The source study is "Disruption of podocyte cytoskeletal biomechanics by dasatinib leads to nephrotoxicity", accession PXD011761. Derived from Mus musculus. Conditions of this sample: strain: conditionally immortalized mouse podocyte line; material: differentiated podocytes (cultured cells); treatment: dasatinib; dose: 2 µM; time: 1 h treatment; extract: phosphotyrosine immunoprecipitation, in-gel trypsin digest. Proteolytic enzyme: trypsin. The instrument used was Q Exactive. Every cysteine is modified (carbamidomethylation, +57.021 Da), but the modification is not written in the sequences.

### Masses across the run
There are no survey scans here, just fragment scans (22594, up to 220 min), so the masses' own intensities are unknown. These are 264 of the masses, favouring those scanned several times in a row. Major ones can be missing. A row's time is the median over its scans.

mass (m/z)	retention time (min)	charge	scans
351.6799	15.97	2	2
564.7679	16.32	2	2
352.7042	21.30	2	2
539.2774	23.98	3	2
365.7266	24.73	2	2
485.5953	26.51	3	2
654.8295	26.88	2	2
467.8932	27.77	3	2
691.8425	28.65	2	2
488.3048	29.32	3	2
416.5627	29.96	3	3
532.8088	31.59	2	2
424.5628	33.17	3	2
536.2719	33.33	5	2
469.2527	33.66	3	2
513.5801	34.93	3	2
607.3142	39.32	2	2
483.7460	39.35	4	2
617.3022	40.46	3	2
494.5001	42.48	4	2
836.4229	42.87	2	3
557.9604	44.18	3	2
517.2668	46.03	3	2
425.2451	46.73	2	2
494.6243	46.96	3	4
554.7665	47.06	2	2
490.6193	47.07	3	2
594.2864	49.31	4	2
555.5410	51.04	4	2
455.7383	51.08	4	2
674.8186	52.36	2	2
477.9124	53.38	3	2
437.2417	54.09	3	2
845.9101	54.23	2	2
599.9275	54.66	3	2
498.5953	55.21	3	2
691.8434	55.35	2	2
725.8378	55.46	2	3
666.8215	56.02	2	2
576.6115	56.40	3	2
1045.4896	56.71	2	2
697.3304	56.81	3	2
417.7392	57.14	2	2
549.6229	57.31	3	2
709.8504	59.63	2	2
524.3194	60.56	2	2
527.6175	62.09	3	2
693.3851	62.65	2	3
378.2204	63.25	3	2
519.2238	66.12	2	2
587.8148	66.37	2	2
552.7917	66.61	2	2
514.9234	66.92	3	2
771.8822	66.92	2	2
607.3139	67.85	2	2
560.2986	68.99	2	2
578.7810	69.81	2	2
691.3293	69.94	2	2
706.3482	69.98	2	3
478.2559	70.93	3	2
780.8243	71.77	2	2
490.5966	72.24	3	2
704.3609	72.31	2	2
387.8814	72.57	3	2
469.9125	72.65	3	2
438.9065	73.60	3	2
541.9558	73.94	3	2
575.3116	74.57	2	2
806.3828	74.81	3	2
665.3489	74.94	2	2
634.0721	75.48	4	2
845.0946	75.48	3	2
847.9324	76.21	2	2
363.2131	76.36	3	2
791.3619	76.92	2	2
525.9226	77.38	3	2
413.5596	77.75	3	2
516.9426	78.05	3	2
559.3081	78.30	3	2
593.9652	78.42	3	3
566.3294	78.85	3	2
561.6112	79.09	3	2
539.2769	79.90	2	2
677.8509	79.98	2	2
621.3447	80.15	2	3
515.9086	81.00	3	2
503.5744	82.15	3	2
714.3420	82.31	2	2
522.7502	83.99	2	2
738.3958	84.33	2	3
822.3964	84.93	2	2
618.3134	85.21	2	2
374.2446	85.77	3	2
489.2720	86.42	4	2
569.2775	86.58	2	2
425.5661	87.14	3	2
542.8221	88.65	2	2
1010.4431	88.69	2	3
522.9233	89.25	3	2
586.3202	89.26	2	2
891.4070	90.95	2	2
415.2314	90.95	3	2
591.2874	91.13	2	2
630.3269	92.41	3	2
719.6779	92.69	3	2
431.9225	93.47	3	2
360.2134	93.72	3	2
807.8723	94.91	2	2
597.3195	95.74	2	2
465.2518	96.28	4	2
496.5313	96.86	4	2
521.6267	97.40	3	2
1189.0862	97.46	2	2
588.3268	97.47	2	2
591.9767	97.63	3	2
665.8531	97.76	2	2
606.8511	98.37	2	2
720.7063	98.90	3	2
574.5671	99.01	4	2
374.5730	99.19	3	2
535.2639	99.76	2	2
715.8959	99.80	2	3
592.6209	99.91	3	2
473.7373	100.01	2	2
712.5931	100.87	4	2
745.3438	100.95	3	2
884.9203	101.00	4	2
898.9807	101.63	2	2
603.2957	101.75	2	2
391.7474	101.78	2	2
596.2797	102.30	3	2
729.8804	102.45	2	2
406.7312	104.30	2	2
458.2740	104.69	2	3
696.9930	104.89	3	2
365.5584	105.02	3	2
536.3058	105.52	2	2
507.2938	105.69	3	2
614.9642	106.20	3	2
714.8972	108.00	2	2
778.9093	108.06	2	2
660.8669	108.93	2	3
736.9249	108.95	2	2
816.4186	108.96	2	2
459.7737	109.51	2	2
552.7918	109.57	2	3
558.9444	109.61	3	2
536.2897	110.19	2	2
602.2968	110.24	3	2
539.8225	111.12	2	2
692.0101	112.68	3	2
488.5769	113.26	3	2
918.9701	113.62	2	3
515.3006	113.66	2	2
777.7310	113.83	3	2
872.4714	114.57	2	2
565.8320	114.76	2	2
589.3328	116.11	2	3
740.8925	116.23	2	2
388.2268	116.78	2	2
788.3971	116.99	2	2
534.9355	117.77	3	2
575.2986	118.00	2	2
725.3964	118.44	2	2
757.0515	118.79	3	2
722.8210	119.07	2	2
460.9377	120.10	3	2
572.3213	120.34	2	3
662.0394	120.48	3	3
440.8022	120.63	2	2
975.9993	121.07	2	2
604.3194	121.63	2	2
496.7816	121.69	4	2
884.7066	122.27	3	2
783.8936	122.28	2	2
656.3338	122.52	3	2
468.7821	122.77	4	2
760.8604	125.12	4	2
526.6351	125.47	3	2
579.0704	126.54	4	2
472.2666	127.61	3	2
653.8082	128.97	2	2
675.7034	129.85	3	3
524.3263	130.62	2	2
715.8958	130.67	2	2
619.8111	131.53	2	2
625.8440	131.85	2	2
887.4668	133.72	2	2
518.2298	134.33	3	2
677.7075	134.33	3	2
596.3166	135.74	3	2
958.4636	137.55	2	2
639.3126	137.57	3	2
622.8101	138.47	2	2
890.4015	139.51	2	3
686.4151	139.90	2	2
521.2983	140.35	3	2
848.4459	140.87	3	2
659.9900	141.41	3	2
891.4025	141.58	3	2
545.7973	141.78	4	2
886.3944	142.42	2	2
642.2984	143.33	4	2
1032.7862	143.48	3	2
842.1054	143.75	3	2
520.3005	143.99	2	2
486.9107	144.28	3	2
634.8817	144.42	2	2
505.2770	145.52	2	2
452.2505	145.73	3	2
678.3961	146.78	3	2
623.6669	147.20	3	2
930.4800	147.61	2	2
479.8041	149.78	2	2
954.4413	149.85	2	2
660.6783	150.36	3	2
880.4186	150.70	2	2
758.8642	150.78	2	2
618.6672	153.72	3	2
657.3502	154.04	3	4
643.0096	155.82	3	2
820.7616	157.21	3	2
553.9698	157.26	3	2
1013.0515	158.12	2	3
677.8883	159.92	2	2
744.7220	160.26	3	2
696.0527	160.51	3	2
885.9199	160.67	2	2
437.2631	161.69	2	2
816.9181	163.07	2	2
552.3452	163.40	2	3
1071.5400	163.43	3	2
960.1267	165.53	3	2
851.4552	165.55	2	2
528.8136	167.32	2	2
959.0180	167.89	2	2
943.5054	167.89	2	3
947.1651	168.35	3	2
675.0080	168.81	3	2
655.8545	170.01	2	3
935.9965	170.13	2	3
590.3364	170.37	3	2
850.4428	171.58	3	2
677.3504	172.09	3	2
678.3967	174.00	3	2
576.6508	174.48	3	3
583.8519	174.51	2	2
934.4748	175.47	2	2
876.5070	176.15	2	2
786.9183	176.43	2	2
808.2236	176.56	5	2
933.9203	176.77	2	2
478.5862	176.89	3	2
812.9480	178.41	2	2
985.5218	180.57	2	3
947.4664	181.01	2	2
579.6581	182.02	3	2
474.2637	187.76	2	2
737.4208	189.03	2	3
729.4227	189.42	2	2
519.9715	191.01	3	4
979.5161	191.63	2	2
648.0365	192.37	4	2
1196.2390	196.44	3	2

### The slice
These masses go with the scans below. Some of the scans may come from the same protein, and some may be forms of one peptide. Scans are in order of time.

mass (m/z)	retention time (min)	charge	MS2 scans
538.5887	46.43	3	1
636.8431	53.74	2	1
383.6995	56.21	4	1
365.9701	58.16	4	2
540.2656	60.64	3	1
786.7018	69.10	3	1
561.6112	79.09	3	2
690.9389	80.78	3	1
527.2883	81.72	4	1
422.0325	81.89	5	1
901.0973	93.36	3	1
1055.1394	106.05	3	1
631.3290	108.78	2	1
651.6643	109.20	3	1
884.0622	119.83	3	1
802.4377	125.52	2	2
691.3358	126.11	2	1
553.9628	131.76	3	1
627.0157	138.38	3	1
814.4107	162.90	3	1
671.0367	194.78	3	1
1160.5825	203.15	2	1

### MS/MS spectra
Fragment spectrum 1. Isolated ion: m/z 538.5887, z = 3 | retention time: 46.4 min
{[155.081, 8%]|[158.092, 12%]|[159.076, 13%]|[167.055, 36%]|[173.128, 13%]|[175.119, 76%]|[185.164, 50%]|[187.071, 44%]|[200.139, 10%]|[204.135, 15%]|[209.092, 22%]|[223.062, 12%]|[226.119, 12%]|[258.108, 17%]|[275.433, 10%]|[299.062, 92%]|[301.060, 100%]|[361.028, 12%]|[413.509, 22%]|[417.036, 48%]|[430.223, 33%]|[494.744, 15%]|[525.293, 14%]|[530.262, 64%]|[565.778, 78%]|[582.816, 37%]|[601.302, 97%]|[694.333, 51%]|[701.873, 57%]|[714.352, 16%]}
Peak annotations:
* 175.119 = y1
* 430.223 = y8²⁺
* 494.744 = y9²⁺
* 530.262 = y10²⁺
* 565.778 = y11²⁺
* 601.302 = y12²⁺
* 694.333 = y14²⁺
* 158.092 = y1-NH3
* 714.352 = y6-NH3
* 209.092 = b2-H2O
* 155.081 = int PG
* 159.076 = int GE-CO
* 187.071 = int GE
* 258.108 = int GEA
Ranking: {"EPGEAAAEGAAEEARR": 0.90}
Source protein: Golgi resident protein GCP60 (Acbd3, Q8BMP6)

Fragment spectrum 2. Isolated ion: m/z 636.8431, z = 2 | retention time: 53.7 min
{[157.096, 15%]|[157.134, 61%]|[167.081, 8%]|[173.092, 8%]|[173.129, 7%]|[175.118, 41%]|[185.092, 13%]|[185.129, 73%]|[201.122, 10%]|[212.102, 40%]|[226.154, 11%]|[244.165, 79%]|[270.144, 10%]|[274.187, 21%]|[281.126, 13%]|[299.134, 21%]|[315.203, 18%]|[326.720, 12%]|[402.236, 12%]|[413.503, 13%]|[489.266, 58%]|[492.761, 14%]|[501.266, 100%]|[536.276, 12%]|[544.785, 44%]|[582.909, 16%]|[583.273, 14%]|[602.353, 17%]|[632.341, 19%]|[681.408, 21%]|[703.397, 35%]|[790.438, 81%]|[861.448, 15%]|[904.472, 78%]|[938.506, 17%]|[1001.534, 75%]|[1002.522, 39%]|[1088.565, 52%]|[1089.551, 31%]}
Peak annotations:
* 244.165 = y2
* 315.203 = y3
* 402.236 = y4
* 489.266 = y5
* 602.353 = y6
* 703.397 = y7
* 790.438 = y8
* 904.472 = y9
* 1001.534 = y10
* 501.266 = y10²⁺
* 1088.565 = y11
* 544.785 = y11²⁺
* 185.129 = b2
* 226.154 = y2-H2O
* 492.761 = y10-NH3²⁺
* 536.276 = y11-NH3²⁺
* 157.134 = a2
* 157.096 = int SP-CO
* 167.081 = int SP-H2O
* 173.129 = int LS-CO
* 185.092 = int SP
* 201.122 = int LS
* 212.102 = int PN
* 281.126 = int SPN-H2O
* 299.134 = int SPN
Ranking: {"ALSPNSTISSAPK": 0.99}
Source protein: SUN domain-containing protein 2 (Sun2, Q8BJS4)

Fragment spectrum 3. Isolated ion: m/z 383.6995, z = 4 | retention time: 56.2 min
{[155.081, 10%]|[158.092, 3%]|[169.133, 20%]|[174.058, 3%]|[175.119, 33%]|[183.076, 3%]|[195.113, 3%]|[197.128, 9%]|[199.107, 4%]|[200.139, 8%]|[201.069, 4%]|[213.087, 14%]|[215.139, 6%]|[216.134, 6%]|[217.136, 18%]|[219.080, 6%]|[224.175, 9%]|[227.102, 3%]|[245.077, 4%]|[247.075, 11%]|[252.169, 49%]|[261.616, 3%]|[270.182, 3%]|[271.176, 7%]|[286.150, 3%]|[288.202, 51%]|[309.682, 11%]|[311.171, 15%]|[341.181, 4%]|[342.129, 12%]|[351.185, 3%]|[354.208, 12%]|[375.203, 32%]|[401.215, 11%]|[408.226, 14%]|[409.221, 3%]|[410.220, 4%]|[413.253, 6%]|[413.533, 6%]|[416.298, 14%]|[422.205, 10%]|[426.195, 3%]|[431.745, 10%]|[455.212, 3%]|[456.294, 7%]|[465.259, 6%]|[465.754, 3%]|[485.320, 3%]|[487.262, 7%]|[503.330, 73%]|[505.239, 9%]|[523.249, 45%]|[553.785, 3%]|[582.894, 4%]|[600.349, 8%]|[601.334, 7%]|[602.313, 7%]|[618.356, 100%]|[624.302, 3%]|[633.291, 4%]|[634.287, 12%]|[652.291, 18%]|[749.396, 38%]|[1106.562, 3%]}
Peak annotations:
* 175.119 = y1
* 288.202 = y2
* 416.298 = y3
* 503.330 = y4
* 252.169 = y4²⁺
* 618.356 = y5
* 309.682 = y5²⁺
* 749.396 = y6
* 375.203 = y6²⁺
* 431.745 = y7²⁺
* 553.785 = y9²⁺
* 158.092 = y1-NH3
* 271.176 = y2-NH3
* 200.139 = y3-NH3²⁺
* 485.320 = y4-H2O
* 600.349 = y5-H2O
* 601.334 = y5-NH3
* 487.262 = y8-H2O²⁺
* 183.076 = b2-H2O
* 311.171 = b3-H2O
* 408.226 = b4-H2O
* 523.249 = b5-H2O
* 652.291 = b6-H2O
* 213.087 = int PD
* 216.134 = int SK
* 219.080 = int MD-CO
* 245.077 = int DE
* 247.075 = int MD
* 341.181 = int KPD
* 342.129 = int PDE
* 455.212 = int PDEL
Ranking: {"EAKPDELMDSKLR": 0.85, "EAKPEDLMDSKLR": 0.15}
The fragments do not clearly separate these candidates.
Source protein: Vesicle-associated membrane protein-associated protein A (Vapa, Q9WV55)

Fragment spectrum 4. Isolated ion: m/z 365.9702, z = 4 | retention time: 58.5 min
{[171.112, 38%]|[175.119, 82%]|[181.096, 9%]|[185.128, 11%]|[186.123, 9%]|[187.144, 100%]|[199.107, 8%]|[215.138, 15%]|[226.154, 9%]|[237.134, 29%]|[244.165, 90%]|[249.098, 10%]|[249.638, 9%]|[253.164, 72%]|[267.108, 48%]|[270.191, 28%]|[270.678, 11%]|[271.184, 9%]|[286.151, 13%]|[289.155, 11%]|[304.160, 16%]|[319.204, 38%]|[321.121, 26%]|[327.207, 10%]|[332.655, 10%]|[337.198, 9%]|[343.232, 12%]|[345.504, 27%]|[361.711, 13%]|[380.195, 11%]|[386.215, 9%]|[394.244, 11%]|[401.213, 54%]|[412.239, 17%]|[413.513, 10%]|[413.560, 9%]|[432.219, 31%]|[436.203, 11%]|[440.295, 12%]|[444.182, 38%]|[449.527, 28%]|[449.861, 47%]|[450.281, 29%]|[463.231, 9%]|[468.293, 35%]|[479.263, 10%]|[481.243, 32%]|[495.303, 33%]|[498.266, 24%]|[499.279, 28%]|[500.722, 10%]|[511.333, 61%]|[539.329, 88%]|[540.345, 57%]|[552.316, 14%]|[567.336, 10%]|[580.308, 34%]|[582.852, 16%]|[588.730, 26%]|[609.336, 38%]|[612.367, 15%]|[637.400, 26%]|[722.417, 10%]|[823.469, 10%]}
Peak annotations:
* 244.165 = y2
* 343.232 = y3
* 609.336 = y5
* 722.417 = y6
* 361.711 = y6²⁺
* 823.469 = y7
* 412.239 = y7²⁺
* 270.191 = b2
* 468.293 = b4
* 539.329 = b5
* 226.154 = y2-H2O
* 253.164 = b2-NH3
* 175.119 = b3-H2O²⁺
* 450.281 = b4-H2O
* 440.295 = a4
* 511.333 = a5
* 380.195 = int LEH
* 463.231 = int EHVP
* 479.263 = int LEHV
* 481.243 = int TLEH
Ranking: {"IRPTAVTLEHVPK": 0.99}
Source protein: SUN domain-containing protein 2 (Sun2, Q8BJS4)

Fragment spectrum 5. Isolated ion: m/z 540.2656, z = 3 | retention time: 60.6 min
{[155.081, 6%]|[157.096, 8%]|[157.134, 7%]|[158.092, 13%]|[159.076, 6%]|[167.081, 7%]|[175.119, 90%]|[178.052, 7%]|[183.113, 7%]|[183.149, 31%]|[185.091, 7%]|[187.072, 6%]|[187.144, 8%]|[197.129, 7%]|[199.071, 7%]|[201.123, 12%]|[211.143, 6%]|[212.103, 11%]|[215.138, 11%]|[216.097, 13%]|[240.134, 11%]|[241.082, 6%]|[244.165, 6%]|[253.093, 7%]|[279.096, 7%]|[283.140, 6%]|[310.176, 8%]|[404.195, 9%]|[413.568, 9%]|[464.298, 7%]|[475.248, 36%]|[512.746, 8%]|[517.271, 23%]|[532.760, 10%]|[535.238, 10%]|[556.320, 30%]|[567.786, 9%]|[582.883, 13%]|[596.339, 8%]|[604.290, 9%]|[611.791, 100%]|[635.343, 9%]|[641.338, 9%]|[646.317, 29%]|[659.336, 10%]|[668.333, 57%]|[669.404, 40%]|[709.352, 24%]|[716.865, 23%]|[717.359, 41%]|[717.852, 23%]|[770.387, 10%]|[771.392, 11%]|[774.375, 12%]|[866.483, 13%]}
Peak annotations:
* 175.119 = y1
* 475.248 = y7²⁺
* 532.760 = y8²⁺
* 611.791 = y10²⁺
* 668.333 = y11²⁺
* 716.865 = y12²⁺
* 774.375 = y13²⁺
* 187.072 = b2
* 158.092 = y1-NH3
* 641.338 = y5-NH3
* 659.336 = y11-H2O²⁺
* 159.076 = a2
* 183.113 = int LS-H2O
* 183.149 = int PL-CO
* 201.123 = int LS
* 211.143 = int PL
* 279.096 = int DY
Ranking: {"ADPLSADYQPETRR": 0.99}
Source protein: Heparan-alpha-glucosaminide N-acetyltransferase (Hgsnat, Q3UDW8)

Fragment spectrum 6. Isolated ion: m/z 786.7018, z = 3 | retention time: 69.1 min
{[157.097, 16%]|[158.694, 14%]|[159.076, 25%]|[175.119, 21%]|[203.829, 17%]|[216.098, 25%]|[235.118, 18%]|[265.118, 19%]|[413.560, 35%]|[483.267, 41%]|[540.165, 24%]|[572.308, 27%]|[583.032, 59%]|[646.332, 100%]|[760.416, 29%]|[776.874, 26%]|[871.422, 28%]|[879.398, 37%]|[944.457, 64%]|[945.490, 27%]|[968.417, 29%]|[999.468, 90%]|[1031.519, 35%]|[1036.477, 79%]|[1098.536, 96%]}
Peak annotations:
* 175.119 = y1
* 483.267 = y5
* 646.332 = y6
* 1031.519 = y10
* 944.457 = y18²⁺
* 1036.477 = y20²⁺
* 159.076 = b2
Ranking: {"SAQPSPHYM[+15.9949]AGPSSGQIYGPGPR": 0.90}
Source protein: Lipoma-preferred partner homolog (Lpp, Q8BFW7)

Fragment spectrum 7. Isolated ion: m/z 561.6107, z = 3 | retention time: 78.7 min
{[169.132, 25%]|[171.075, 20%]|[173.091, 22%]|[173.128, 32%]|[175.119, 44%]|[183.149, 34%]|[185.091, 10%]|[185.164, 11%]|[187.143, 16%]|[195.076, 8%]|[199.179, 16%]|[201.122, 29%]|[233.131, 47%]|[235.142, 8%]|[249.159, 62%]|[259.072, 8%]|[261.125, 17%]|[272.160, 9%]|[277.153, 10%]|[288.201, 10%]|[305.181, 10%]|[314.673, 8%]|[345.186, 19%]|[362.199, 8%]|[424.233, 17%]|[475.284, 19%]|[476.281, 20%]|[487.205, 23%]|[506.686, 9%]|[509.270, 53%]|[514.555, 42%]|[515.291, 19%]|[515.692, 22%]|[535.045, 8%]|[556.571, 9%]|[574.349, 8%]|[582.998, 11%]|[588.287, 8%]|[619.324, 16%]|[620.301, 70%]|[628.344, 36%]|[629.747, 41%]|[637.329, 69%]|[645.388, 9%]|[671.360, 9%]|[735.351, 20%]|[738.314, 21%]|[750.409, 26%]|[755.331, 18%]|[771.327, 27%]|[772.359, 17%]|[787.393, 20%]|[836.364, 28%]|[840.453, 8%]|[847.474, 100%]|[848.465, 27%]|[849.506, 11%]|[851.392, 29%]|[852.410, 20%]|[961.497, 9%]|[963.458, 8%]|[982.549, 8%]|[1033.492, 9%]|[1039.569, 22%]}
Peak annotations:
* 305.181 = y3
* 509.270 = y5
* 637.329 = y6
* 750.409 = y7
* 847.474 = y8
* 424.233 = y8²⁺
* 961.497 = y9
* 261.125 = b2
* 836.364 = b7
* 201.122 = y2-NH3
* 619.324 = y6-H2O
* 620.301 = y6-NH3
* 772.359 = b7-CH4SO
* 233.131 = a2
Ranking: {"M[+15.9949]LDM[+15.9949]KANPIQGFSAK": 0.99}
Source protein: Cytochrome c oxidase subunit 4 isoform 1, mitochondrial (Cox4i1, P19783)

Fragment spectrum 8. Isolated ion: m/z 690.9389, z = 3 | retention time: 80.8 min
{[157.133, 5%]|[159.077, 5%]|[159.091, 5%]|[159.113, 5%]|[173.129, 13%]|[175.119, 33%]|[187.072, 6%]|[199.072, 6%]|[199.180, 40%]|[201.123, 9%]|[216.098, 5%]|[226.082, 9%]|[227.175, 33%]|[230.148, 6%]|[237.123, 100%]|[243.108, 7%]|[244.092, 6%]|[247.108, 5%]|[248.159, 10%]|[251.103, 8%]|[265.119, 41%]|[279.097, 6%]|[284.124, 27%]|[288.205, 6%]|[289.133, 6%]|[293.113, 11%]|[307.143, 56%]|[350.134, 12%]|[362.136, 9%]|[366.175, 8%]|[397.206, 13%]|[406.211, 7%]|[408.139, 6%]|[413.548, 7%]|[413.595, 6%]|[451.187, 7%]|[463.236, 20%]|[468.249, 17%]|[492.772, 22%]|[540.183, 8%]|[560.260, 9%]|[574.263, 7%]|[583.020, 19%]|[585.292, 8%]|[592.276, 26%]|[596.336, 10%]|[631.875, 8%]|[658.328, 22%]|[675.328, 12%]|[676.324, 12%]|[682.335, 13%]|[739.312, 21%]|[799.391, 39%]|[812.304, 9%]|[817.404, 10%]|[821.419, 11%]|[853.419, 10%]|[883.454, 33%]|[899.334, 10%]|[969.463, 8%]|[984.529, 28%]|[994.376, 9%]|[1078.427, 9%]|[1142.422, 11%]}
Peak annotations:
* 307.143 = y2
* 406.211 = y3
* 463.236 = y4
* 592.276 = y5
* 739.312 = y6
* 899.334 = y7
* 1142.422 = y9
* 265.119 = b2
* 451.187 = b4
* 289.133 = y2-H2O
* 574.263 = y5-H2O
* 1078.427 = y9-CH4SO
* 247.108 = b2-H2O
* 812.304 = b7-H2O
* 237.123 = a2
* 350.134 = int YAD
* 408.139 = int DYE
Ranking: {"TYADYESVNECM[+15.9949]EGVCK": 0.99}
Source protein: Enhancer of rudimentary homolog (Erh, P84089)

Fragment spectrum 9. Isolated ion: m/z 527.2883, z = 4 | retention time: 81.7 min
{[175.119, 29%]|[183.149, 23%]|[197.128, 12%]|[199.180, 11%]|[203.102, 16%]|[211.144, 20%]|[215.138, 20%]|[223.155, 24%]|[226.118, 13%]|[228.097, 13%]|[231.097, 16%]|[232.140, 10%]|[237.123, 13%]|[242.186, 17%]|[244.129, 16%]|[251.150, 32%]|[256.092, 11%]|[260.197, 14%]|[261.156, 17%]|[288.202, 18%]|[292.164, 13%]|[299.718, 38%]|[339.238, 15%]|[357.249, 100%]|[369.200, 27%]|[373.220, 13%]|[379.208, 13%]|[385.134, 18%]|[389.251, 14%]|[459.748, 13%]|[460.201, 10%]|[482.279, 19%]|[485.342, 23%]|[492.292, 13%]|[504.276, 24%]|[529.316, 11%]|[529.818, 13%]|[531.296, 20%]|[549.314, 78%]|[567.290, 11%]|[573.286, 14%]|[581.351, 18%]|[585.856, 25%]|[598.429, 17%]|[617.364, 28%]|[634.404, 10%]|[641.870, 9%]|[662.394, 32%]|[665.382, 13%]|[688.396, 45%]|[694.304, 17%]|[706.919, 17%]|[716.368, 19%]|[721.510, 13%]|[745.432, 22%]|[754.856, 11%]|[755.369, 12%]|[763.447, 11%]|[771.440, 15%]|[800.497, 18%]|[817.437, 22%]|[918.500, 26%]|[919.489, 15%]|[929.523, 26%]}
Peak annotations:
* 260.197 = y2
* 357.249 = y3
* 485.342 = y4
* 598.429 = y5
* 299.718 = y5²⁺
* 929.523 = y8
* 529.316 = y9²⁺
* 585.856 = y10²⁺
* 706.919 = y12²⁺
* 771.440 = y13²⁺
* 292.164 = b2
* 694.304 = b6
* 754.856 = b13²⁺
* 242.186 = y2-H2O
* 339.238 = y3-H2O
* 641.870 = y11-NH3²⁺
* 460.201 = b8-NH3²⁺
* 529.818 = y9²⁺ 13C
Ranking: {"YKDGTELELKESDIKPLK": 0.99}
Source protein: Delta(14)-sterol reductase LBR (Lbr, Q3U9G9)
Looks chimeric with: HLAGLGLTEAIDKNK/3 at m/z 527.30, with b2 251.150, y2 261.156, b4 379.208, y3 389.251, b5 492.292, y4 504.276, b6 549.314, y5 617.364, b7 662.394, y6 688.396, b8 763.447, y7 817.437

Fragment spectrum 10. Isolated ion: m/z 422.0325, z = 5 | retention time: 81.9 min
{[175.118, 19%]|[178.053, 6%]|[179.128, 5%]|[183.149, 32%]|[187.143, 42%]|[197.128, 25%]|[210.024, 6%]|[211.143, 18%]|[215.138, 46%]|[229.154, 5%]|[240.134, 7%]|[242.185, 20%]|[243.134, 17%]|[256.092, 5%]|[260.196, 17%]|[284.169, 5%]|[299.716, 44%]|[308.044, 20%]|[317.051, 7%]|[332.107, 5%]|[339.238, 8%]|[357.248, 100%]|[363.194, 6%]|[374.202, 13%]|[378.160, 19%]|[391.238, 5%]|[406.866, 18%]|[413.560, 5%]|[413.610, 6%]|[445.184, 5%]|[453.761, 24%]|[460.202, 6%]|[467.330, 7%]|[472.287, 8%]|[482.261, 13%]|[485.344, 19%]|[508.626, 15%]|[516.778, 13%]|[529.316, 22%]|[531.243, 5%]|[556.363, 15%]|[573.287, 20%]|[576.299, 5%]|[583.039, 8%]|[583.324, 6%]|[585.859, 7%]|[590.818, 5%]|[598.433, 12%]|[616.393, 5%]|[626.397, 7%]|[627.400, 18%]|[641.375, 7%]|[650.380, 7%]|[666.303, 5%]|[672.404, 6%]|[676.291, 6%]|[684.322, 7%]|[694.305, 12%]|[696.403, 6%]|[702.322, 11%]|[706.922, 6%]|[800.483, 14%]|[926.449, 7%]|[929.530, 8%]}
Same neutral mass as scan 9, in a different charge state and at about the same time. Recurring here: that scan's y3, y4, y5, y5²⁺, y8, y9²⁺, y10²⁺ and y12²⁺.
Peak annotations:
* 260.196 = y2
* 357.248 = y3
* 179.128 = y3²⁺
* 485.344 = y4
* 598.433 = y5
* 299.716 = y5²⁺
* 800.483 = y7
* 929.530 = y8
* 529.316 = y9²⁺
* 585.859 = y10²⁺
* 650.380 = y11²⁺
* 706.922 = y12²⁺
* 694.305 = b6
* 242.185 = y2-H2O
* 339.238 = y3-H2O
* 467.330 = y4-H2O
* 641.375 = y11-H2O²⁺
* 676.291 = b6-H2O
* 460.202 = b8-NH3²⁺
* 332.107 = int ESD
Ranking: {"YKDGTELELKESDIKPLK": 0.99}
Source protein: Delta(14)-sterol reductase LBR (Lbr, Q3U9G9)

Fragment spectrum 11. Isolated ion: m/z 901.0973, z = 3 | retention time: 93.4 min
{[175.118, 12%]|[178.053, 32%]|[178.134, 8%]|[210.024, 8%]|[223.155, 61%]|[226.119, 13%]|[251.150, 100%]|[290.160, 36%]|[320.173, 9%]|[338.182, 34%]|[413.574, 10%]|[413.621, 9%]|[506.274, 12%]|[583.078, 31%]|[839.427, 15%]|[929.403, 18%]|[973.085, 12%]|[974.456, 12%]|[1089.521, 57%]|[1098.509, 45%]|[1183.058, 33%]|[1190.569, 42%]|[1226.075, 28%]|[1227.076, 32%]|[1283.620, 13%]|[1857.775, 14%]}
Peak annotations:
* 175.118 = y1
* 839.427 = y7
* 1089.521 = y9
* 1190.569 = y10
* 1098.509 = y20²⁺
* 1226.075 = y23²⁺
* 251.150 = b2
* 338.182 = b3
* 506.274 = b5
* 320.173 = b3-H2O
* 223.155 = a2
* 226.119 = int PQ
Ranking: {"HLSPAPQLGPSSDSHTSYYSESVVR": 0.90}
Source protein: SUN domain-containing protein 2 (Sun2, Q8BJS4)

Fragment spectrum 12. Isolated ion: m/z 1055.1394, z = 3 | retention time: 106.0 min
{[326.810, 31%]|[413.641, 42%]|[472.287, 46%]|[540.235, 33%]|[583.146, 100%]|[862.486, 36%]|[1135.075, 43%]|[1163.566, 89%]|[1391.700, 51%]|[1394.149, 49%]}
Peak annotations:
* 472.287 = y4
* 862.486 = y7
* 1391.700 = y13
* 1135.075 = y24²⁺
* 1163.566 = y25²⁺
Ranking: {"YSQDDNDGGSSSSGASSVAGSQGTVFKDSPLR": 0.60, "something else": 0.40}
Source protein: SUN domain-containing protein 2 (Sun2, Q8BJS4), if the peptide is right

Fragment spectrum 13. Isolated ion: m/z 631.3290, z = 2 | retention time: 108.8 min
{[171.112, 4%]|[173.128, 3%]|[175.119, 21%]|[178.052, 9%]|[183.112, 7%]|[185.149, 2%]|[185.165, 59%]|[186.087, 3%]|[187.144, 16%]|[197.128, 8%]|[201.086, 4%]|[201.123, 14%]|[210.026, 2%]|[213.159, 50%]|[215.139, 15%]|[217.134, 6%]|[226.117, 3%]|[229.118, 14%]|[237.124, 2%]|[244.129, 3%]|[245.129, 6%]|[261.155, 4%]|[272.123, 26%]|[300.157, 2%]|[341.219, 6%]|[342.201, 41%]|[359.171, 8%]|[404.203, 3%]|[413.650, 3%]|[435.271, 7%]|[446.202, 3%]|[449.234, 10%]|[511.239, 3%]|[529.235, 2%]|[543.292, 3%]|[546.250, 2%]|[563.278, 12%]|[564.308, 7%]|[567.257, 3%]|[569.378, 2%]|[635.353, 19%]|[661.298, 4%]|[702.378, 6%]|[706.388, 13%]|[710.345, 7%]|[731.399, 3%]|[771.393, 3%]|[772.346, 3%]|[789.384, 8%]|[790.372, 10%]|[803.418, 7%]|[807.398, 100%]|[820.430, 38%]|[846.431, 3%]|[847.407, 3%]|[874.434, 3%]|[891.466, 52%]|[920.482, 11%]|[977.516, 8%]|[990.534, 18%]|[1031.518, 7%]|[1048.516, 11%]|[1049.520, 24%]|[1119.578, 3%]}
Peak annotations:
* 175.119 = y1
* 435.271 = y3
* 564.308 = y4
* 635.353 = y5
* 706.388 = y6
* 820.430 = y7
* 891.466 = y8
* 990.534 = y9
* 1119.578 = y10
* 272.123 = b3
* 874.434 = y8-NH3
* 244.129 = a3
* 300.157 = int AEV
Ranking: {"AAEVANAAEFIR": 0.99}
Source protein: ATP-binding cassette sub-family B member 10, mitochondrial (Abcb10, Q9JI39)
Looks chimeric with: IVEIPFNSTNK/2 at m/z 631.34, with b2 213.159, y2 261.155, b3 342.201, y4 449.234, y5 563.278, y6 710.345, y7 807.398, y8 920.482, y9 1049.520

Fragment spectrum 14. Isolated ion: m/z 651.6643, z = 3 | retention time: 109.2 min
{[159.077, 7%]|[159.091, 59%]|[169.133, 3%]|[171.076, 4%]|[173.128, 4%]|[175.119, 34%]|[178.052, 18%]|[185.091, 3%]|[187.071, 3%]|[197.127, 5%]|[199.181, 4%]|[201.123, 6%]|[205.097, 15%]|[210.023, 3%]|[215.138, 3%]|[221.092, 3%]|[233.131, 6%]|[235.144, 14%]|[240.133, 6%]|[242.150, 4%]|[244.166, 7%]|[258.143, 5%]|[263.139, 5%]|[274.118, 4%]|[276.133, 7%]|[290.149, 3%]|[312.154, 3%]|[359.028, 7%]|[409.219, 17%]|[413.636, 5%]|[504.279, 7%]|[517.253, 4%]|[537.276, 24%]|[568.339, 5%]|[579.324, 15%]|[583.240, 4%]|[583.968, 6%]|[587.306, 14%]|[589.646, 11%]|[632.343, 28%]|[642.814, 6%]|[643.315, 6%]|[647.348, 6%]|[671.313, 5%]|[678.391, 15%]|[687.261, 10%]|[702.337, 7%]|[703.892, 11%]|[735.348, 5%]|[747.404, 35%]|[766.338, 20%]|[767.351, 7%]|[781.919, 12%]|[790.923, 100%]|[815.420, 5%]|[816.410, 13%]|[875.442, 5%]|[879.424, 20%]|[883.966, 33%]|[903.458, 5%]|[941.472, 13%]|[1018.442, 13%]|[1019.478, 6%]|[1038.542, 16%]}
Peak annotations:
* 175.119 = y1
* 579.324 = y4
* 678.391 = y5
* 647.348 = y10²⁺
* 703.892 = y11²⁺
* 747.404 = y12²⁺
* 790.923 = y13²⁺
* 883.966 = y14²⁺
* 589.646 = y14³⁺
* 941.472 = y15²⁺
* 187.071 = b2
* 781.919 = y13-H2O²⁺
* 875.442 = y14-NH3²⁺
* 159.077 = a2
* 173.128 = int SL-CO
* 201.123 = int SL
* 240.133 = int EK-H2O
* 242.150 = int QL
* 258.143 = int EK
* 274.118 = int WS
* 504.279 = int VQLY
* 159.091 = W immonium
Ranking: {"ADWSSLSRDEKVQLYR": 0.99}
Source protein: Cytochrome c oxidase subunit 4 isoform 1, mitochondrial (Cox4i1, P19783)

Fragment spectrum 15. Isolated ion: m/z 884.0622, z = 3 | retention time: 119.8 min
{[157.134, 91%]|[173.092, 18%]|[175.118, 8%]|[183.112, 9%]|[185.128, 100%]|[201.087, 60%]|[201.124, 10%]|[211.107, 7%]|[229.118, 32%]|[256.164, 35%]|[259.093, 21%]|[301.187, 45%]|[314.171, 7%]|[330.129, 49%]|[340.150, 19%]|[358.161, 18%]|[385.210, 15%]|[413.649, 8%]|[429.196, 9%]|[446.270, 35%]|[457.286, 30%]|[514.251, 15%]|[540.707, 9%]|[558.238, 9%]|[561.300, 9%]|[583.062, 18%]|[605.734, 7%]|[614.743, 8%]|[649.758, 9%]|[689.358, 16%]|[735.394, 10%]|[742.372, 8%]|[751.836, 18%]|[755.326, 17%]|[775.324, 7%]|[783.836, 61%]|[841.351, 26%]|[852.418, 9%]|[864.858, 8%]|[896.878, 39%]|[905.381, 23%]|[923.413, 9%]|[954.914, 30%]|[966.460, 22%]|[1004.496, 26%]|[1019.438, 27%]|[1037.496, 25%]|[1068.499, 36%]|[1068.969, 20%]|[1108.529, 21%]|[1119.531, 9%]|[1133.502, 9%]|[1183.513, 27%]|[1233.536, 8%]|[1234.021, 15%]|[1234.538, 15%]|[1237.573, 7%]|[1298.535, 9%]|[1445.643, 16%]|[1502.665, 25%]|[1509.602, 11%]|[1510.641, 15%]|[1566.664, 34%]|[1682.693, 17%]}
Peak annotations:
* 301.187 = y3
* 457.286 = y4
* 735.394 = y6
* 1068.499 = y9
* 1183.513 = y10
* 1298.535 = y11
* 755.326 = y13²⁺
* 1566.664 = y14
* 783.836 = y14²⁺
* 841.351 = y15²⁺
* 905.381 = y16²⁺
* 954.914 = y17²⁺
* 1019.438 = y18²⁺
* 1068.969 = y19²⁺
* 1133.502 = y20²⁺
* 1233.536 = y22²⁺
* 185.128 = b2
* 256.164 = b3
* 385.210 = b4
* 514.251 = b5
* 742.372 = b7
* 1004.496 = y9-CH4SO
* 1119.531 = y10-CH4SO
* 1445.643 = y13-CH4SO
* 1502.665 = y14-CH4SO
* 751.836 = y14-CH4SO²⁺
* 775.324 = y14-NH3²⁺
* 896.878 = y16-NH3²⁺
* 157.134 = a2
* 173.092 = int AE-CO
* 201.087 = int AE
* 201.124 = int EV-CO
* 211.107 = int EV-H2O
* 229.118 = int EV
* 259.093 = int EE
* 314.171 = int LAE
* 330.129 = int AEE
* 340.150 = int EEV-H2O
* 358.161 = int EEV
* 429.196 = int AEEV
Ranking: {"ALAEEVEVQDGPNDDGEM[+15.9949]FMRPGK": 0.95}
Source protein: Cytochrome c1, heme protein, mitochondrial (Cyc1, Q9D0M3)

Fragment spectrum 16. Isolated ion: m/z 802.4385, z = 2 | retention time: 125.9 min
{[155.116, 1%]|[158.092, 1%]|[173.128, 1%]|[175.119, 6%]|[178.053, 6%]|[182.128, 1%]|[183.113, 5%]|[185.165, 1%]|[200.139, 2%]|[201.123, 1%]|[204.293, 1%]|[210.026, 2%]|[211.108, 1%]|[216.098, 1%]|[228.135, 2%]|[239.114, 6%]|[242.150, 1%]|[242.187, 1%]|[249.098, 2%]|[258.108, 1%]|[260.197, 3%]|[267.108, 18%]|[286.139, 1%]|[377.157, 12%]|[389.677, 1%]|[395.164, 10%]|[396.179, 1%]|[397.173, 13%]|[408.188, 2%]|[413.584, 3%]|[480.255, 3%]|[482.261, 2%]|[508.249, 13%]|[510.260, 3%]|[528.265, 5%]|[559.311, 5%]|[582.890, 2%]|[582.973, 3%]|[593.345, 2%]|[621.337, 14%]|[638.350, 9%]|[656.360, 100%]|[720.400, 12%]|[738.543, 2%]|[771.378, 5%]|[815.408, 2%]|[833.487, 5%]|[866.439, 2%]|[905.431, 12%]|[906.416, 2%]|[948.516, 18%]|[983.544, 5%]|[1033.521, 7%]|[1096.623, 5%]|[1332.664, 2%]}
Peak annotations:
* 260.197 = y2
* 559.311 = y5
* 656.360 = y6
* 771.378 = y7
* 983.544 = y9
* 1096.623 = y10
* 267.108 = b2
* 395.164 = b3
* 508.249 = b4
* 621.337 = b5
* 720.400 = b6
* 833.487 = b7
* 948.516 = b8
* 242.187 = y2-H2O
* 638.350 = y6-H2O
* 249.098 = b2-H2O
* 377.157 = b3-H2O
* 239.114 = a2
* 480.255 = a4
* 242.150 = int QI
* 258.108 = int EQ
* 397.173 = int DPPS
Ranking: {"HEQILVLDPPSDLK": 0.99}
Source protein: Vesicle-associated membrane protein-associated protein A (Vapa, Q9WV55)

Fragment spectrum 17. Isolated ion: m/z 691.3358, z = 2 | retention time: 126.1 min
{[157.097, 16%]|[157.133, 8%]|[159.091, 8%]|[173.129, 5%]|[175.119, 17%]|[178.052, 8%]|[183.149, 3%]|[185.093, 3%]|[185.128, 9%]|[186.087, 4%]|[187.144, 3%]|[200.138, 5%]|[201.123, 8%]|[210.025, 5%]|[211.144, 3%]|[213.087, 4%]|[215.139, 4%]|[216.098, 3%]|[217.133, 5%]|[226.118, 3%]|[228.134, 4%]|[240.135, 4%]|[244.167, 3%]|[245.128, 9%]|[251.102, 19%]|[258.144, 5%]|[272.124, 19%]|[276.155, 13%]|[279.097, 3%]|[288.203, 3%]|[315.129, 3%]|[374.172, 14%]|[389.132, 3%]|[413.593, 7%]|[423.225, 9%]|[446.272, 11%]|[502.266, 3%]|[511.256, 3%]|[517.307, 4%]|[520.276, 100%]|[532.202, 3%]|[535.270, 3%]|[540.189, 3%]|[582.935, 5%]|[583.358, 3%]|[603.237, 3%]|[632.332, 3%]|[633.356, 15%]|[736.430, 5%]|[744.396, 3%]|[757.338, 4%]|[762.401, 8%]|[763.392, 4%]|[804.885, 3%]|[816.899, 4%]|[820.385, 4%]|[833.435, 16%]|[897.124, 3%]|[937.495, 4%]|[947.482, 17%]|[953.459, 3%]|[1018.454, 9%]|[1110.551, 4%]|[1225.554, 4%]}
Peak annotations:
* 276.155 = y2
* 423.225 = y3
* 520.276 = y4
* 633.356 = y5
* 762.401 = y6
* 833.435 = y7
* 947.482 = y8
* 1110.551 = y9
* 157.097 = b2
* 272.124 = b3
* 258.144 = y2-H2O
* 502.266 = y4-H2O
* 744.396 = y6-H2O
* 532.202 = b5-NH3
* 603.237 = b6-NH3
* 183.149 = int IP-CO
* 186.087 = int NA
* 211.144 = int IP
* 217.133 = int PF-CO
* 245.128 = int PF
* 251.102 = int DY-CO
* 279.097 = int DY
* 315.129 = int NAE
* 374.172 = int PFE
Ranking: {"GVDYNAEIPFEK": 0.99}
Source protein: Cell division cycle 5-like protein (Cdc5l, Q6A068)

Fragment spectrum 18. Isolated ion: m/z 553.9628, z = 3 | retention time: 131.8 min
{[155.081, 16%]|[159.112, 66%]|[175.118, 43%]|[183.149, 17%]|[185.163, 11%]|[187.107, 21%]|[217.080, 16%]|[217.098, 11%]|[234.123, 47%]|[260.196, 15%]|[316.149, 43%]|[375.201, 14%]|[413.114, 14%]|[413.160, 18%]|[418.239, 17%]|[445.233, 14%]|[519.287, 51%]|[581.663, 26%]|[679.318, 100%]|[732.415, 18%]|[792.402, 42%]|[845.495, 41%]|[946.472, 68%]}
Peak annotations:
* 175.118 = y1
* 418.239 = y4
* 519.287 = y5
* 679.318 = y6
* 792.402 = y7
* 445.233 = y8²⁺
* 946.472 = y9
* 187.107 = b2
* 159.112 = a2
* 155.081 = int GP
* 217.080 = int TD
* 316.149 = int VTD
Ranking: {"SVTDVVIGPLCTSVGR": 0.99}
Source protein: Caveolin-2 (Cav2, Q9WVC3)

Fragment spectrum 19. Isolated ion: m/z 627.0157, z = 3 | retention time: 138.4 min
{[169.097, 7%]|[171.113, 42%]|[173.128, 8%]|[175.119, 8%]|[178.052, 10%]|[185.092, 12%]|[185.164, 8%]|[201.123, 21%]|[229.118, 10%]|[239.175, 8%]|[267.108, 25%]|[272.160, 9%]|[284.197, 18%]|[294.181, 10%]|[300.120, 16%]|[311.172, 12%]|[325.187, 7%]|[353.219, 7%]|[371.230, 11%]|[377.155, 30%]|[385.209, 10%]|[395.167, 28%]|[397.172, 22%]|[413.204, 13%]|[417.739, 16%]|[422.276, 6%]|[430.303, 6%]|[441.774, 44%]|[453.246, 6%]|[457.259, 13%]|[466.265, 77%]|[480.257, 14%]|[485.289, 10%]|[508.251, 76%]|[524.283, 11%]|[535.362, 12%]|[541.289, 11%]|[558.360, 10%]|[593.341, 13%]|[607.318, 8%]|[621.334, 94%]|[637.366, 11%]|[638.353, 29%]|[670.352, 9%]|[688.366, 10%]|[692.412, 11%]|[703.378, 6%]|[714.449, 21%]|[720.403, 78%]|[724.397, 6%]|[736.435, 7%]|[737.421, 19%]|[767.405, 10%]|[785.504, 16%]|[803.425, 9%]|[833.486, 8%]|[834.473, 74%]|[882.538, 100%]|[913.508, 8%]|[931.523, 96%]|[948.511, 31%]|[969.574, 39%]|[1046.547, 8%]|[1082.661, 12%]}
Compared with scan 16, this peptide measures about 275.16 Da heavier. The peaks in common include that scan's b2, b3, b4, b5, b6, b7 and b8. Shifted by that mass: scan 16's y2 to 535.362 (y4 here), y5 to 834.473 (y7 here), y6 to 931.523 (y8 here), y7 to 1046.547 (y9 here).
Peak annotations:
* 294.181 = y2
* 422.276 = y3
* 535.362 = y4
* 737.421 = y6
* 834.473 = y7
* 417.739 = y7²⁺
* 931.523 = y8
* 466.265 = y8²⁺
* 1046.547 = y9
* 267.108 = b2
* 395.167 = b3
* 508.251 = b4
* 621.334 = b5
* 311.172 = b5²⁺
* 720.403 = b6
* 833.486 = b7
* 948.511 = b8
* 913.508 = y8-H2O
* 457.259 = y8-H2O²⁺
* 377.155 = b3-H2O
* 703.378 = b6-NH3
* 480.257 = a4
* 593.341 = a5
* 692.412 = a6
* 185.092 = int PS
* 201.123 = int LD-CO
* 229.118 = int LD
* 300.120 = int PSD
* 397.172 = int DPPS
* 413.204 = int PSDL
* 638.353 = int PPSDLK
* 688.366 = int PSDLKF
Ranking: {"HEQILVLDPPSDLKFK": 0.99}
Source protein: Vesicle-associated membrane protein-associated protein A (Vapa, Q9WV55)

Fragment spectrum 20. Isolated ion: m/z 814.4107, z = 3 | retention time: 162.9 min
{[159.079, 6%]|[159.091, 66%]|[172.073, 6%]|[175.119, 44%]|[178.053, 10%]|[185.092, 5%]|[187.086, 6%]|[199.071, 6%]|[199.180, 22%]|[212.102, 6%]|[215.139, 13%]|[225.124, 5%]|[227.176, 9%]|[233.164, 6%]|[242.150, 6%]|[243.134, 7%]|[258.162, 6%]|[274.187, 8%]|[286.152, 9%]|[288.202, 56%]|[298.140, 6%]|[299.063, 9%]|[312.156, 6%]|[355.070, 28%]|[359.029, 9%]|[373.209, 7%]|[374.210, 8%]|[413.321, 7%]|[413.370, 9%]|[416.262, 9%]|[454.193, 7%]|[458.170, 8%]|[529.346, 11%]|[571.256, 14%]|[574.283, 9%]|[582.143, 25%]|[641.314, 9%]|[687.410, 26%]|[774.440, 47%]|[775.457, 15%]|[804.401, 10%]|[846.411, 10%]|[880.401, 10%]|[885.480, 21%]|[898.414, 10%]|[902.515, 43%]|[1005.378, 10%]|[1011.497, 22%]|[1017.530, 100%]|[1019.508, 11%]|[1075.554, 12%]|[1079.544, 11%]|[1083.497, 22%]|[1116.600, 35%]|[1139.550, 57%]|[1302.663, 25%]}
Peak annotations:
* 175.119 = y1
* 416.262 = y3
* 529.346 = y4
* 687.410 = y6
* 774.440 = y7
* 902.515 = y8
* 1017.530 = y9
* 1116.600 = y10
* 1302.663 = y11
* 227.176 = b2
* 898.414 = b8
* 1011.497 = b9
* 1139.550 = b10
* 286.152 = y2-NH3
* 885.480 = y8-NH3
* 880.401 = b8-H2O
* 1075.554 = b10-CH4SO
* 199.180 = a2
* 242.150 = int LQ
* 159.091 = W immonium
Ranking: {"ILNAHM[+15.9949]DSLQWVDQSSALLQR": 0.99}
Source protein: Nuclear pore glycoprotein p62 (Nup62, Q63850)

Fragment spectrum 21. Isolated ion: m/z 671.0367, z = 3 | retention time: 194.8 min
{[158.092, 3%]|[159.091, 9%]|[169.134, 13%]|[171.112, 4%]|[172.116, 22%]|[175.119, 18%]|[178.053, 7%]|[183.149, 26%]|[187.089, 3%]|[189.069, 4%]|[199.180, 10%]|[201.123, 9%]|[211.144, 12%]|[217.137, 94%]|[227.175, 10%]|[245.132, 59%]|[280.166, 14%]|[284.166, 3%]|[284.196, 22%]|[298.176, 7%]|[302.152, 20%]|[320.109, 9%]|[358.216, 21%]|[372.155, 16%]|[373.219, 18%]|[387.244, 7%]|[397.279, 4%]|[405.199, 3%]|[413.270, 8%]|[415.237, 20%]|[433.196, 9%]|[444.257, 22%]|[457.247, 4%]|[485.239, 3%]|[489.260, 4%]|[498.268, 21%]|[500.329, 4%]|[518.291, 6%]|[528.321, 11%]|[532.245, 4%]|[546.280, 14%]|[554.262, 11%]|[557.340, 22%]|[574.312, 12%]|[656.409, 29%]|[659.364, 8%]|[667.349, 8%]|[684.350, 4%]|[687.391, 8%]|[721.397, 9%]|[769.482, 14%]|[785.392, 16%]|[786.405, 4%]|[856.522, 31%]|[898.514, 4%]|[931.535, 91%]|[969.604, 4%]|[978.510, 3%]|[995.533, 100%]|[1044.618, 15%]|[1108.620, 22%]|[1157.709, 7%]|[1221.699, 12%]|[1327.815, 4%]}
Peak annotations:
* 175.119 = y1
* 684.350 = y5
* 785.392 = y6
* 995.533 = y8
* 498.268 = y8²⁺
* 1108.620 = y9
* 1221.699 = y10
* 245.132 = b2
* 358.216 = b3
* 489.260 = b4
* 158.092 = y1-NH3
* 721.397 = y6-CH4SO
* 978.510 = y8-NH3
* 1044.618 = y9-CH4SO
* 1157.709 = y10-CH4SO
* 1327.815 = y12-CH4SO
* 931.535 = y16-H2O²⁺
* 217.137 = a2
* 171.112 = int GL
* 183.149 = int LP-CO
* 189.069 = int MG
* 199.180 = int LL-CO
* 211.144 = int LP
* 227.175 = int LL
* 284.196 = int GLL
* 302.152 = int MGL
* 320.109 = int MMG
* 397.279 = int GLLL
* 415.237 = int MGLL
* 433.196 = int LMMG
Ranking: {"MLLMMGLLLPLTYAM[+15.9949]KR": 0.99}
Source protein: Cytochrome c1, heme protein, mitochondrial (Cyc1, Q9D0M3)

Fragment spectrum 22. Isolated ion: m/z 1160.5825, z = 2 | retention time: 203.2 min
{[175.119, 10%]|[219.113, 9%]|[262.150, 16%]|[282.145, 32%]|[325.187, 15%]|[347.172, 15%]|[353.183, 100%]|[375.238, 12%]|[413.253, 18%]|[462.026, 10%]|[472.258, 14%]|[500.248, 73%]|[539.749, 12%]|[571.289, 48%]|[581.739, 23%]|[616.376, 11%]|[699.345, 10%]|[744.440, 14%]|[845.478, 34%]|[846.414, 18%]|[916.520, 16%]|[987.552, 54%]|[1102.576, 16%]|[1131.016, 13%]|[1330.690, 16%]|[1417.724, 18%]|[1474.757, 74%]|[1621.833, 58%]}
Peak annotations:
* 175.119 = y1
* 1102.576 = y9
* 1330.690 = y11
* 1417.724 = y12
* 1474.757 = y13
* 347.172 = b3
* 846.414 = b8
* 472.258 = int WAIT
* 500.248 = int PTPFG
Ranking: {"AQFPTPFGGSLDVWAITVEER": 0.85, "something else": 0.15}
Source protein: Intersectin-1 (Itsn1, Q9Z0R4)

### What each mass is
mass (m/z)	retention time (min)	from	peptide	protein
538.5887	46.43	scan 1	EPGEAAAEGAAEEARR	Acbd3
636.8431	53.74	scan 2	ALSPNSTISSAPK	Sun2
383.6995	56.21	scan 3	EAKPDELMDSKLR	Vapa
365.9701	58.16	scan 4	IRPTAVTLEHVPK	Sun2
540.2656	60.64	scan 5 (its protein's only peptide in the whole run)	ADPLSADYQPETRR	Hgsnat (rests on one peptide)
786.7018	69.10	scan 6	SAQPSPHYM[+15.9949]AGPSSGQIYGPGPR	Lpp
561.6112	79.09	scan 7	M[+15.9949]LDM[+15.9949]KANPIQGFSAK	Cox4i1
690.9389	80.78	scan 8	TYADYESVNECM[+15.9949]EGVCK	Erh
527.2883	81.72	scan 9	YKDGTELELKESDIKPLK	Lbr
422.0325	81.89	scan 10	YKDGTELELKESDIKPLK	Lbr
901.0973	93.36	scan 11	HLSPAPQLGPSSDSHTSYYSESVVR	Sun2
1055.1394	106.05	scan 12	YSQDDNDGGSSSSGASSVAGSQGTVFKDSPLR (uncertain)	Sun2, if the peptide is right
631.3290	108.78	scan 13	AAEVANAAEFIR	Abcb10
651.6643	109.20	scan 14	ADWSSLSRDEKVQLYR	Cox4i1
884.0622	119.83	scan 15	ALAEEVEVQDGPNDDGEM[+15.9949]FMRPGK	Cyc1
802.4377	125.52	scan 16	HEQILVLDPPSDLK	Vapa
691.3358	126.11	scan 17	GVDYNAEIPFEK	Cdc5l
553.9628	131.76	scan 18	SVTDVVIGPLCTSVGR	Cav2
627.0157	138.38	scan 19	HEQILVLDPPSDLKFK	Vapa
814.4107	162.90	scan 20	ILNAHM[+15.9949]DSLQWVDQSSALLQR	Nup62
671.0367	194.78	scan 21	MLLMMGLLLPLTYAM[+15.9949]KR	Cyc1
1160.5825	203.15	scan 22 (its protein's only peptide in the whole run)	AQFPTPFGGSLDVWAITVEER	Itsn1 (rests on one peptide)

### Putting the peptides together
- Scans 2, 4 and 11: 3 peptides of SUN domain-containing protein 2 (Sun2, Q8BJS4). These scans cover residues 53-77 and 633-658 of its 731 residues. Scan 12 may belong here too.
- Scans 3, 16 and 19: 3 peptides of Vesicle-associated membrane protein-associated protein A (Vapa, Q9WV55). These scans cover residues 11-26 and 115-127 of its 249 residues.
- Scans 7 and 14: 2 peptides of Cytochrome c oxidase subunit 4 isoform 1, mitochondrial (Cox4i1, P19783). These scans cover residues 68-83 and 145-159 of its 169 residues.
- Scans 15 and 21: 2 peptides of Cytochrome c1, heme protein, mitochondrial (Cyc1, Q9D0M3). These scans cover residues 147-170 and 292-308 of its 325 residues.